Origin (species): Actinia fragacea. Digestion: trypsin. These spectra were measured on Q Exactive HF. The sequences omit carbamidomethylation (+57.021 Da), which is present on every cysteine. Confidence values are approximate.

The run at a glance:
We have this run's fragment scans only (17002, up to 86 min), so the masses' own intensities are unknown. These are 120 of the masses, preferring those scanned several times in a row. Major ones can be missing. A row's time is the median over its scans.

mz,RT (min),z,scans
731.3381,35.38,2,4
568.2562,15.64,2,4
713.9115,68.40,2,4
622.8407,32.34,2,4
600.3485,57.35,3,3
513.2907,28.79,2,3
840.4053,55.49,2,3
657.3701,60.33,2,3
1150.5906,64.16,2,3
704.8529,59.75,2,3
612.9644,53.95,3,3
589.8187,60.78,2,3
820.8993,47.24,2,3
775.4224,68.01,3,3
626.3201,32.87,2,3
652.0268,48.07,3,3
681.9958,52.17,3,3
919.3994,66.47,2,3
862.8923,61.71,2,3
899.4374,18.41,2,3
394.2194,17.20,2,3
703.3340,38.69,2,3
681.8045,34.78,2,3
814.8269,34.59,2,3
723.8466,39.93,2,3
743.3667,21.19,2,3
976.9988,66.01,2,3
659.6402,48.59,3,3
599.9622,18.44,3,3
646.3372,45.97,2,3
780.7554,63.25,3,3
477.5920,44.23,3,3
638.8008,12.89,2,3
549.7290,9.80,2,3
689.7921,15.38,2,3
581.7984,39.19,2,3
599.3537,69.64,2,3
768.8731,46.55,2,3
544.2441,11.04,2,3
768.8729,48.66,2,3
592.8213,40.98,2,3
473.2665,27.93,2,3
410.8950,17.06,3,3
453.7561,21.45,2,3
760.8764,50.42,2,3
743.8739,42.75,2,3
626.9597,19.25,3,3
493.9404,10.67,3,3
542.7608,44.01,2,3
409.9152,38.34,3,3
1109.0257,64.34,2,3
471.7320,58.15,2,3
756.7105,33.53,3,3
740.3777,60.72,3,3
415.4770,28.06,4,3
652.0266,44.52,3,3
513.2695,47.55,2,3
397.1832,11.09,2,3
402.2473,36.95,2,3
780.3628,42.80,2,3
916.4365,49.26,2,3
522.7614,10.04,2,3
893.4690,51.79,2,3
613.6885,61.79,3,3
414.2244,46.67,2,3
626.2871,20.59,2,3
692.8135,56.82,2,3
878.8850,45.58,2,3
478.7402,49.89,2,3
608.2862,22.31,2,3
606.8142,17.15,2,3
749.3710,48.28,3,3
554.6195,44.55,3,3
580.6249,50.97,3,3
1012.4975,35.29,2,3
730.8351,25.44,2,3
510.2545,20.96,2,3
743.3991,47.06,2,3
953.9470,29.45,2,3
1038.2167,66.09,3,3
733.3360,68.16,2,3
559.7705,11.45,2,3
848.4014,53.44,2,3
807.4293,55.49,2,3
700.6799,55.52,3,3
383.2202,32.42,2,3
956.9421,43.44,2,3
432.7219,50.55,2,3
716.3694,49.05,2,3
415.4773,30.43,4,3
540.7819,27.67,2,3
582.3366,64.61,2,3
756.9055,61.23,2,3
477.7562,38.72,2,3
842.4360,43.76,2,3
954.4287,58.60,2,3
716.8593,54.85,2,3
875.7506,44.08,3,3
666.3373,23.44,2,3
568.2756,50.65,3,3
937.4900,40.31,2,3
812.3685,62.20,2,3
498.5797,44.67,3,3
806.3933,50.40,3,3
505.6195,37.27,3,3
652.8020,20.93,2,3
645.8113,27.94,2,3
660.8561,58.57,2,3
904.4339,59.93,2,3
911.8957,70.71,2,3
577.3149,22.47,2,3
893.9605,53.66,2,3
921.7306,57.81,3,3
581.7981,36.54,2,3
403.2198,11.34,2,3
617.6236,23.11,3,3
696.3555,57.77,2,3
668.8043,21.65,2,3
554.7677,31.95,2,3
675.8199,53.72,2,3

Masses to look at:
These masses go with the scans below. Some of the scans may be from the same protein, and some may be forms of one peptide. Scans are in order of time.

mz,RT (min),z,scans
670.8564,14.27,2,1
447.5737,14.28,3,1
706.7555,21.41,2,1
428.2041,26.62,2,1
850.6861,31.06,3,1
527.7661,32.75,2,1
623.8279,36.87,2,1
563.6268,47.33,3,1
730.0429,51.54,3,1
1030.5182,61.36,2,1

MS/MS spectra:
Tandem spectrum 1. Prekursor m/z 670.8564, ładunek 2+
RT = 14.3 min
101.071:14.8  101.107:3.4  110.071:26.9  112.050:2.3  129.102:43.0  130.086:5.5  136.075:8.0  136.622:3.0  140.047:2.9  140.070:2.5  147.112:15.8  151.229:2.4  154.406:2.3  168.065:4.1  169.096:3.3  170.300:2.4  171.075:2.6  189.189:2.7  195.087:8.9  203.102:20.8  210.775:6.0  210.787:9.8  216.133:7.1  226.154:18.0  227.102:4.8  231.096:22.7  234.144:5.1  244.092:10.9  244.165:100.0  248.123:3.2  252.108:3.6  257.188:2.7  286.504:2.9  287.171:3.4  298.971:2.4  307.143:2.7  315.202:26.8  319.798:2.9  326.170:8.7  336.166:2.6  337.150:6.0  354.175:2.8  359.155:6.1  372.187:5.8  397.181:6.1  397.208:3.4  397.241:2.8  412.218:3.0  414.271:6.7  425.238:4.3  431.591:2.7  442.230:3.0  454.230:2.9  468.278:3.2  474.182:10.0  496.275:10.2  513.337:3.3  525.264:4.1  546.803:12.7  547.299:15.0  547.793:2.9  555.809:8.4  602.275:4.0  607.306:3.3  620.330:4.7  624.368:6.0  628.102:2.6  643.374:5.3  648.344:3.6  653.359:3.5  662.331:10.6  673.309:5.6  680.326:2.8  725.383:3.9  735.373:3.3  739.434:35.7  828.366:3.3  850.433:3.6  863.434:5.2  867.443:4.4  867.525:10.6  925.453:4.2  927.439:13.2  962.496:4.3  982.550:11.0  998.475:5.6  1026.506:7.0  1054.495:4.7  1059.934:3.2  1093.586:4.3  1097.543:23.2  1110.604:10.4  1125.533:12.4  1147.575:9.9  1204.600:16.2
What each peak is: 147.112 y1; 244.165 y2; 315.202 y3; 414.271 y4; 513.337 y5; 739.434 y7; 867.525 y8; 982.550 y9; 1110.604 y10; 555.809 y10(2+); 620.330 y11(2+); 231.096 b2; 359.155 b3; 474.182 b4; 602.275 b5; 828.366 b7; 927.439 b8; 1026.506 b9; 1097.543 b10; 129.102 y1-18; 130.086 y1-17; 226.154 y2-18; 397.241 y4-17; 624.368 y6-18; 1093.586 y10-17; 546.803 y10-18(2+); 547.299 y10-17(2+); 203.102 a2; 169.096 internal AP; 227.102 internal PE; 244.092 internal QD; 326.170 internal PEV; 372.187 internal QDK; 425.238 internal PEVV; 496.275 internal PEVVA; 101.071 imm(Q); 101.107 imm(K)
Sequences that fit:
  TEQDKPEVVAPK: very strong
From: Uncharacterized protein LOC116301037 (LOC116301037, A0A6P8IGJ0, Actinia tenebrosa)

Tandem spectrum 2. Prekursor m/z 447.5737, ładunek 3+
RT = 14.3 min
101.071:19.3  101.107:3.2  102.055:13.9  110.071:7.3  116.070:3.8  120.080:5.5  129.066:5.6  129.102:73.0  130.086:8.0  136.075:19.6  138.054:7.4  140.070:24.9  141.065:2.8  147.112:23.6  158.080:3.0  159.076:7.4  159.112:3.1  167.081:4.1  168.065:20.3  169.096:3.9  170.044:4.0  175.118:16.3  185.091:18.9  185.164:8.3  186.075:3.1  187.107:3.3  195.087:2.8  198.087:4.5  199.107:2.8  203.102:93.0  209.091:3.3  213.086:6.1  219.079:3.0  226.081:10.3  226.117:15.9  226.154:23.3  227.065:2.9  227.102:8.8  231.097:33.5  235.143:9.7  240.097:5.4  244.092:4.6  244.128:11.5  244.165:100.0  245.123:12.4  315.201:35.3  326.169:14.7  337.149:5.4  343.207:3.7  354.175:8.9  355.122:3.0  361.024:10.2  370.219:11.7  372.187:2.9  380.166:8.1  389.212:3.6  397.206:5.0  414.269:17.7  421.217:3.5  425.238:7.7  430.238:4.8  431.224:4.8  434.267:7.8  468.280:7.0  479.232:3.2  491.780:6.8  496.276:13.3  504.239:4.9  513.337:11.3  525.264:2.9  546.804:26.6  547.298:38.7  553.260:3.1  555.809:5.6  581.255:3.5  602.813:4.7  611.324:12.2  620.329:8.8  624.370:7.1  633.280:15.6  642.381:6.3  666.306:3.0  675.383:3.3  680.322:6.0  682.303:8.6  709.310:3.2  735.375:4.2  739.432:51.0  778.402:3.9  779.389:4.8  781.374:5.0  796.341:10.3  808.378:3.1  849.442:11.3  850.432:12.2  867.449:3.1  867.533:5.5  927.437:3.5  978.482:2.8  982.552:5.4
The same neutral mass as scan 1, at another charge and at about the same time. Recurring here: that scan's y3, y4, y5, y7, y8, y9, y10(2+) and y11(2+).
What each peak is: 147.112 y1; 244.165 y2; 315.201 y3; 414.269 y4; 513.337 y5; 642.381 y6; 739.432 y7; 370.219 y7(2+); 867.533 y8; 434.267 y8(2+); 982.552 y9; 491.780 y9(2+); 555.809 y10(2+); 620.329 y11(2+); 231.097 b2; 927.437 b8; 129.102 y1-18; 130.086 y1-17; 226.154 y2-18; 624.370 y6-18; 546.804 y10-18(2+); 547.298 y10-17(2+); 611.324 y11-18(2+); 213.086 b2-18; 682.303 b6-17; 203.102 a2; 169.096 internal AP; 199.107 internal PE-28; 209.091 internal PE-18; 227.102 internal PE; 244.092 internal QD; 244.128 internal DK; 326.169 internal PEV; 372.187 internal QDK; 425.238 internal PEVV; 496.276 internal PEVVA; 101.071 imm(Q); 101.107 imm(K); 102.055 imm(E)
Sequences that fit:
  TEQDKPEVVAPK: very strong
From: Uncharacterized protein LOC116301037 (LOC116301037, A0A6P8IGJ0, Actinia tenebrosa)

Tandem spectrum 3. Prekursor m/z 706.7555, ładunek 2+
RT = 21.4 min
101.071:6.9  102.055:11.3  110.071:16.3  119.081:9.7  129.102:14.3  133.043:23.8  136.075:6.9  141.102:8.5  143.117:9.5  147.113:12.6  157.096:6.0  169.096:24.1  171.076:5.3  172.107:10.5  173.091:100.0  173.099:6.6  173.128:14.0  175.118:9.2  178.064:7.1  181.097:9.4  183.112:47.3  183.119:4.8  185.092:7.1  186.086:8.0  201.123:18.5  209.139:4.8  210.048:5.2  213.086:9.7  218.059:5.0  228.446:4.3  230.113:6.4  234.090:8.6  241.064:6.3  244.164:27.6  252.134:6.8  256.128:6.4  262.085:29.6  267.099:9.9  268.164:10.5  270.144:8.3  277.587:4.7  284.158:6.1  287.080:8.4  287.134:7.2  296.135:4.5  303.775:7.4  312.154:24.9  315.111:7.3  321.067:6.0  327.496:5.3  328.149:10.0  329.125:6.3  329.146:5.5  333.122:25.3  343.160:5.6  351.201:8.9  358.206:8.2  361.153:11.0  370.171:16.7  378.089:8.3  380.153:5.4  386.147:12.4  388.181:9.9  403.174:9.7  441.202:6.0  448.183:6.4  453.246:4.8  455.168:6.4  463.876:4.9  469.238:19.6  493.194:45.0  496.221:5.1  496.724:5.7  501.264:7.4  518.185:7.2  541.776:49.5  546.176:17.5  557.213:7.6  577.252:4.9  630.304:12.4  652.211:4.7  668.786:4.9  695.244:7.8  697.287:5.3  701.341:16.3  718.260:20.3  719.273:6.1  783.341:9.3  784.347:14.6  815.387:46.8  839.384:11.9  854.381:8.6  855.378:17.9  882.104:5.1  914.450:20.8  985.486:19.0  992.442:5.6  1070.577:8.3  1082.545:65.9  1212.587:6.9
What each peak is: none made
Sequences that fit: unknown

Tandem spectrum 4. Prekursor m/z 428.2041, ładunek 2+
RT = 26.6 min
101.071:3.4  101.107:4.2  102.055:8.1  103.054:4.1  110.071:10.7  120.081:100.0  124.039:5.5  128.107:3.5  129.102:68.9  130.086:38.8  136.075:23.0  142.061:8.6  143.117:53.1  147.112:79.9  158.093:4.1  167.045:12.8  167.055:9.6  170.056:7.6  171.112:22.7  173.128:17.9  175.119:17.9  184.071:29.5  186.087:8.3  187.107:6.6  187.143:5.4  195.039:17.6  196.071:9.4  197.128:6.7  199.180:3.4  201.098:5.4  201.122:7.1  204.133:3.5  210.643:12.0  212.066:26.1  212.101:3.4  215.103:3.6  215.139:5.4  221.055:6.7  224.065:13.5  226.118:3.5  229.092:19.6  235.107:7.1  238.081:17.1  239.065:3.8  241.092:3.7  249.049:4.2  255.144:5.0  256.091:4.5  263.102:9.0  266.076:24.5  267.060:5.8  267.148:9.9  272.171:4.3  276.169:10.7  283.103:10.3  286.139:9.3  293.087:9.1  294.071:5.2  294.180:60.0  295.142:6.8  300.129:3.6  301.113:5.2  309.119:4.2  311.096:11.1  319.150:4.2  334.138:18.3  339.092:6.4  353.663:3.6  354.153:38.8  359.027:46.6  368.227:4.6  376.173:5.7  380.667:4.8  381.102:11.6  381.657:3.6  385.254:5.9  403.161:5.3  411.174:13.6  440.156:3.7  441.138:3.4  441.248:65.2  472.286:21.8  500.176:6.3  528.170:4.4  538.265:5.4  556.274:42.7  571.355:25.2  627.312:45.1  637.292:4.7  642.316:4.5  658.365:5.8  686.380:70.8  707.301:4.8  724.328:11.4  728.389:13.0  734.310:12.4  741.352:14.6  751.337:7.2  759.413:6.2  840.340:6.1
What each peak is: 147.112 y1; 294.180 y2; 441.248 y3; 556.274 y4; 627.312 y5; 741.352 y6; 229.092 b2; 300.129 b3; 129.102 y1-18; 130.086 y1-17; 276.169 y2-18; 538.265 y4-18; 724.328 y6-17; 212.066 b2-17; 283.103 b3-17; 201.098 a2; 301.113 internal NAD; 334.138 internal ADF; 101.107 imm(K); 120.081 imm(F)
Sequences that fit:
  NNADFFK: very strong
From: Uroporphyrinogen decarboxylase (LOC116294833, A0A6P8HPR4, Actinia tenebrosa)

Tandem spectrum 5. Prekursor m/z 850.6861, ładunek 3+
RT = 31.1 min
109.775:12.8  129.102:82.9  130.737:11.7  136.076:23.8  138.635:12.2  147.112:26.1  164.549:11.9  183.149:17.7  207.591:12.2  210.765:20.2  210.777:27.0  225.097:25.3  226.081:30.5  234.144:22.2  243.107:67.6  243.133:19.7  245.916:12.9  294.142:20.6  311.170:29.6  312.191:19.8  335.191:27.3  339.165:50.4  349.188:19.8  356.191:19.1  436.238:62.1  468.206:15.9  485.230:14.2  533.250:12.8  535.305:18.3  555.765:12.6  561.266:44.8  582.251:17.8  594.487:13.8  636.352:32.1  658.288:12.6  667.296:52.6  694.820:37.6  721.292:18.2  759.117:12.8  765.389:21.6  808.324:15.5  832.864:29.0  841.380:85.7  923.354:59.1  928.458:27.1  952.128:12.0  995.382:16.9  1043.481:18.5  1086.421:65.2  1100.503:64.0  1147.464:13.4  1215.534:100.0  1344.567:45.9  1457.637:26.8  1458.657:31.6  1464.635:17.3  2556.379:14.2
What each peak is: 147.112 y1; 349.188 y3; 561.266 y5; 721.292 y6; 808.324 y7; 923.354 y8; 1086.421 y9; 667.296 b11(2+); 1464.635 b12; 995.382 b16(2+); 129.102 y1-18; 312.191 b3-17; 658.288 b11-18(2+); 136.076 imm(Y)
Sequences that fit:
  KVTLKEDECDDMYDSCPDMAK: strong
From: Uncharacterized protein LOC116301037 (LOC116301037, A0A6P8IGJ0, Actinia tenebrosa)

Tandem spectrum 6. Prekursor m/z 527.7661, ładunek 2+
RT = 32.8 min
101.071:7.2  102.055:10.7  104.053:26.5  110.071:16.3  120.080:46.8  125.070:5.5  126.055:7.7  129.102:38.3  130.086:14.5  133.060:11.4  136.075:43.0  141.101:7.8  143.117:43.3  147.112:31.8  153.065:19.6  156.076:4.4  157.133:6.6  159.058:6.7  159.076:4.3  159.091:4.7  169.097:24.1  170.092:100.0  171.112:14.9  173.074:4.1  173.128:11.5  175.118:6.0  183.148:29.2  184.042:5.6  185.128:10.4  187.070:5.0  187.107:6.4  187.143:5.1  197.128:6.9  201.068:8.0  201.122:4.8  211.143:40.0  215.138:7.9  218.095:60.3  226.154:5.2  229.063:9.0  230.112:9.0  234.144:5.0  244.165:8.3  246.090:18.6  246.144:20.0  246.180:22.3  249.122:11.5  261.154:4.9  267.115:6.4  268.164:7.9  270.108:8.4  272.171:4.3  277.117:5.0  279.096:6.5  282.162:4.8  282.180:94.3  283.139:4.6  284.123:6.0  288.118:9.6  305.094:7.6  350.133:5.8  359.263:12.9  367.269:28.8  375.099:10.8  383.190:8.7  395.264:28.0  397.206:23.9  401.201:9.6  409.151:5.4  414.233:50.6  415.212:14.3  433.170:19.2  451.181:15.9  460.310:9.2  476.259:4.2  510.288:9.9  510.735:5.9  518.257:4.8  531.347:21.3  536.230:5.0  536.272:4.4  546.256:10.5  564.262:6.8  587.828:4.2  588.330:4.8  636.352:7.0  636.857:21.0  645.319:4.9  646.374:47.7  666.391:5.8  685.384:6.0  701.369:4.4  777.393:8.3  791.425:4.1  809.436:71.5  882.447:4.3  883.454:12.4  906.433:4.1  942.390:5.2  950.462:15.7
What each peak is: 147.112 y1; 246.180 y2; 359.263 y3; 460.310 y4; 531.347 y5; 646.374 y6; 809.436 y7; 246.090 b2; 409.151 b3; 129.102 y1-18; 130.086 y1-17; 791.425 y7-18; 229.063 b2-17; 218.095 a2; 270.108 internal DAT-18; 288.118 internal DAT; 350.133 internal YDA; 401.201 internal DATI; 451.181 internal YDAT; 104.053 imm(M); 136.075 imm(Y)
Sequences that fit:
  NMYDATIVK: very strong
From: Uncharacterized protein LOC116301037 (LOC116301037, A0A6P8IGJ0, Actinia tenebrosa)

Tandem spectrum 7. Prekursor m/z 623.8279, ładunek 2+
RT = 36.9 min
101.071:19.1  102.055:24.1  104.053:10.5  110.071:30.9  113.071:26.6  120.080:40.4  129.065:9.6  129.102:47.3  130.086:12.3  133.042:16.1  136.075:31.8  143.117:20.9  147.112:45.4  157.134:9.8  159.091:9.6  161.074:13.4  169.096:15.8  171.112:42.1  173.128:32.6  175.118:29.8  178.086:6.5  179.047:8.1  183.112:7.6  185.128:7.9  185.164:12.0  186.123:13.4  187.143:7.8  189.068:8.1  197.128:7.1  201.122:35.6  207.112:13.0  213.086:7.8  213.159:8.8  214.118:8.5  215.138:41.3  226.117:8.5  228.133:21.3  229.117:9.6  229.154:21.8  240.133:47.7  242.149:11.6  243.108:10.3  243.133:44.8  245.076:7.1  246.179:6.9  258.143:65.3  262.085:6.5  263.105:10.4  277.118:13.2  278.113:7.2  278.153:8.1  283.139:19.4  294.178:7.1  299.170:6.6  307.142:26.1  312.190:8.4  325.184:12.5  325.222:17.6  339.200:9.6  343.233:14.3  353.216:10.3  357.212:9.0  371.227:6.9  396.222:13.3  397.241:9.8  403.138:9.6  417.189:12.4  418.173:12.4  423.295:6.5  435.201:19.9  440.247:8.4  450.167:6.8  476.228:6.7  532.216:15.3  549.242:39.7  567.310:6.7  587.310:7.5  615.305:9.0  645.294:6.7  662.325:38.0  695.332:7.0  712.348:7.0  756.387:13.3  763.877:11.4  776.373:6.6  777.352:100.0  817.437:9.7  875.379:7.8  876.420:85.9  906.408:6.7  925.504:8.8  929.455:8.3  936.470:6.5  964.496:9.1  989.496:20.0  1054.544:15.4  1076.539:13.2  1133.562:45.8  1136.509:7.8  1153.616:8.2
What each peak is: 147.112 y1; 307.142 y2; 435.201 y3; 549.242 y4; 662.325 y5; 777.352 y6; 876.420 y7; 989.496 y8; 1076.539 y9; 1133.562 y10; 171.112 b2; 258.143 b3; 371.227 b4; 129.102 y1-18; 130.086 y1-17; 417.189 y3-18; 418.173 y3-17; 532.216 y4-17; 645.294 y5-17; 240.133 b3-18; 353.216 b4-18; 567.310 b6-18; 143.117 a2; 343.233 a4; 615.305 prec-17(2+); 357.212 internal GSLV; 403.138 internal NQC; 101.071 imm(Q); 133.042 imm(C(cam))
Sequences that fit:
  IGSLVDINQCK: very strong
From: Protein mago nashi homolog (LOC116287757, A0A6P8H409, Actinia tenebrosa)

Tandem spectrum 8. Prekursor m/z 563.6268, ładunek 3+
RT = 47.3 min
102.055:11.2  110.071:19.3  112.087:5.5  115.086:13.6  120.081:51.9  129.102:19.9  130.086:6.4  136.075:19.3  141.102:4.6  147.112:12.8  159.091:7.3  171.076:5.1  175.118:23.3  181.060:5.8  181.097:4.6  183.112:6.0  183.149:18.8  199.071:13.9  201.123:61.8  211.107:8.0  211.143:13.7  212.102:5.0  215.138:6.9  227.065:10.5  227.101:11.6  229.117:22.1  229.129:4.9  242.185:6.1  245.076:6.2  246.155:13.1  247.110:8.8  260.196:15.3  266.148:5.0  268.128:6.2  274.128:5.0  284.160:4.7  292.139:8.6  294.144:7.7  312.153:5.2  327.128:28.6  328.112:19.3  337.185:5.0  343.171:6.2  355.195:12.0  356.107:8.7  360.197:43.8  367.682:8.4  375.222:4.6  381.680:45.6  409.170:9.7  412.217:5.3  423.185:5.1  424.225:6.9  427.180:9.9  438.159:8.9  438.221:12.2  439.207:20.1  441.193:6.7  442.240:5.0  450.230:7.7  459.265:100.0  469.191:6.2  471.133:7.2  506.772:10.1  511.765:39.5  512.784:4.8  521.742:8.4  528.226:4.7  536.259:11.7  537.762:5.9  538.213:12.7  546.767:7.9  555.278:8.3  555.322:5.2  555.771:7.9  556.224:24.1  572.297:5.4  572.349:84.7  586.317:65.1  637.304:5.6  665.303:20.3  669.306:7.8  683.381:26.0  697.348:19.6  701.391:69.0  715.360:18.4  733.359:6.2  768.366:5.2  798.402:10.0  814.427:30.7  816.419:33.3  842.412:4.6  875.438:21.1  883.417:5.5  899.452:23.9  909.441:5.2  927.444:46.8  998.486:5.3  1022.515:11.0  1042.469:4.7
What each peak is: 147.112 y1; 260.196 y2; 375.222 y3; 586.317 y5; 715.360 y6; 814.427 y7; 512.784 y9(2+); 816.419 y14(2+); 292.139 b3; 439.207 b4; 536.259 b5; 665.303 b6; 381.680 b7(2+); 875.438 b8; 438.221 b8(2+); 129.102 y1-18; 130.086 y1-17; 242.185 y2-18; 697.348 y6-18; 274.128 b3-18; 637.304 a6; 327.128 internal PND; 102.055 imm(E); 110.071 imm(H); 120.081 imm(F)
Sequences that fit:
  GPHFPEPLVEPNDLK: very strong
From: Uroporphyrinogen decarboxylase (LOC116294833, A0A6P8HPR4, Actinia tenebrosa)

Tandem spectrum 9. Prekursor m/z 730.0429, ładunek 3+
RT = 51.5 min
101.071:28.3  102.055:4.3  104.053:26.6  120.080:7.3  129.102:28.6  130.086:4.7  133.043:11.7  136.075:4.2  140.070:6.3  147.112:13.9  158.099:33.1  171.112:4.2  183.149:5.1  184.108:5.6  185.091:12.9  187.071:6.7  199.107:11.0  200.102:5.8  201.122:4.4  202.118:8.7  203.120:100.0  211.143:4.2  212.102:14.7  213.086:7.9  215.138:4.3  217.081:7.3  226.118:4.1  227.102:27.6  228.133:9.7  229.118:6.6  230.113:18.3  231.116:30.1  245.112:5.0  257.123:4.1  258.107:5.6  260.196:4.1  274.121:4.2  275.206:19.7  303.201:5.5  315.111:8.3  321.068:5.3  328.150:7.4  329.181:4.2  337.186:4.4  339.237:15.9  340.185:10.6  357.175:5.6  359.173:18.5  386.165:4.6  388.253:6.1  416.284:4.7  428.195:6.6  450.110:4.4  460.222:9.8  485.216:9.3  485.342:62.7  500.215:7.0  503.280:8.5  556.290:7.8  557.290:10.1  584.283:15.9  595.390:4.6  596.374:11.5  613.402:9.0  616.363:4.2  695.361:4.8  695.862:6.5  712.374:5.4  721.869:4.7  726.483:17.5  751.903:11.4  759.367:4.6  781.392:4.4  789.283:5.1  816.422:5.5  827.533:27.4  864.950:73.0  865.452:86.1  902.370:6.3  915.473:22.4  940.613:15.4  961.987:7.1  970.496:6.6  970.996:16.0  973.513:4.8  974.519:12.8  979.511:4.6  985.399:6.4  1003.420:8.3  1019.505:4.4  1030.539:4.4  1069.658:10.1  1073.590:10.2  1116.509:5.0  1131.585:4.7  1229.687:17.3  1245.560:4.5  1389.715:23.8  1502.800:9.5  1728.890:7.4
What each peak is: 147.112 y1; 275.206 y2; 485.342 y4; 613.402 y5; 726.483 y6; 827.533 y7; 940.613 y8; 1069.658 y9; 1229.687 y10; 1389.715 y11; 695.361 y11(2+); 1502.800 y12; 751.903 y12(2+); 816.422 y13(2+); 1728.890 y14; 864.950 y14(2+); 915.473 y15(2+); 979.511 y16(2+); 231.116 b2; 359.173 b3; 460.222 b4; 129.102 y1-18; 130.086 y1-17; 596.374 y5-17; 970.496 y16-18(2+); 970.996 y16-17(2+); 781.392 b7-18; 203.120 a2; 171.112 internal TP-28; 183.149 internal PI-28; 199.107 internal TP; 202.118 internal QT-28; 211.143 internal PI; 212.102 internal QT-18; 215.138 internal LT; 226.118 internal QP; 227.102 internal PE; 228.133 internal VQ; 230.113 internal QT; 274.121 internal IC; 321.068 internal CC; 328.150 internal TPE; 329.181 internal VQT; 339.237 internal PIK; 340.185 internal PEI; 450.110 internal CCE; 500.215 internal PEIC; 789.283 internal PEICCE; 101.071 imm(Q); 102.055 imm(E); 104.053 imm(M); 133.043 imm(C(cam)); 695.862 y11(2+) isotope; 865.452 y14(2+) isotope
Sequences that fit:
  MVQTPEICCELTLQPIKK: very strong
From: Uroporphyrinogen decarboxylase (LOC116294833, A0A6P8HPR4, Actinia tenebrosa)

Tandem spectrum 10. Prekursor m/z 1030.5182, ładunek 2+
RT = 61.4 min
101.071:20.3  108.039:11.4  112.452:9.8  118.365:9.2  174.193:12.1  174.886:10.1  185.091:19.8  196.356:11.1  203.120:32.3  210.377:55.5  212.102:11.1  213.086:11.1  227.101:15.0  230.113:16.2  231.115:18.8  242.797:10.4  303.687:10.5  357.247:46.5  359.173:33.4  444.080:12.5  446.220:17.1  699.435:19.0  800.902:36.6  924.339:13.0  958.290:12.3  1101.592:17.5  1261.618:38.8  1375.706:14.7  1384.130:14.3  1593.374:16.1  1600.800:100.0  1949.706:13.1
Compared with scan 9, this peptide measures about 128.09 Da lighter. Shared peaks include scan 9's b2 and b3. Moved by the same mass: that scan's y4 to 357.247 (y3 here), y7 to 699.435 (y6 here), y10 to 1101.592 (y9 here), y11 to 1261.618 (y10 here), y14 to 1600.800 (y13 here).
What each peak is: 357.247 y3; 699.435 y6; 1101.592 y9; 1261.618 y10; 1600.800 y13; 800.902 y13(2+); 231.115 b2; 359.173 b3; 203.120 a2; 212.102 internal QT-18; 227.101 internal PE; 230.113 internal QT; 101.071 imm(Q)
Sequences that fit:
  MVQTPEICCELTLQPIK: strong
From: Uroporphyrinogen decarboxylase (LOC116294833, A0A6P8HPR4, Actinia tenebrosa)

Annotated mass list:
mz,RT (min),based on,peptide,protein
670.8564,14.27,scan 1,TEQDKPEVVAPK,Uncharacterized protein LOC116301037 (A0A6P8IGJ0)
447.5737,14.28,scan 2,TEQDKPEVVAPK,Uncharacterized protein LOC116301037 (A0A6P8IGJ0)
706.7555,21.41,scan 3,unlabelled,-
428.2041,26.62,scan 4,NNADFFK,Uroporphyrinogen decarboxylase (A0A6P8HPR4)
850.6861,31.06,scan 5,KVTLKEDECDDMYDSCPDMAK,Uncharacterized protein LOC116301037 (A0A6P8IGJ0)
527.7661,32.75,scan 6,NMYDATIVK,Uncharacterized protein LOC116301037 (A0A6P8IGJ0)
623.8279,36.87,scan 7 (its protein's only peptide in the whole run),IGSLVDINQCK,Protein mago nashi homolog (A0A6P8H409) (rests on one peptide)
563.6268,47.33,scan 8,GPHFPEPLVEPNDLK,Uroporphyrinogen decarboxylase (A0A6P8HPR4)
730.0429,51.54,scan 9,MVQTPEICCELTLQPIKK,Uroporphyrinogen decarboxylase (A0A6P8HPR4)
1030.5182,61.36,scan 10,MVQTPEICCELTLQPIK,Uroporphyrinogen decarboxylase (A0A6P8HPR4)

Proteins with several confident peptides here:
- Scans 1, 2, 5 and 6: 3 peptides of Uncharacterized protein LOC116301037 (LOC116301037, A0A6P8IGJ0, Actinia tenebrosa). These scans cover residues 196-204, 402-422 and 579-590 of its 3003 residues.
- Scans 4, 8, 9 and 10: 4 peptides of Uroporphyrinogen decarboxylase (LOC116294833, A0A6P8HPR4, Actinia tenebrosa). These scans cover residues 52-76 and 106-120 of its 319 residues.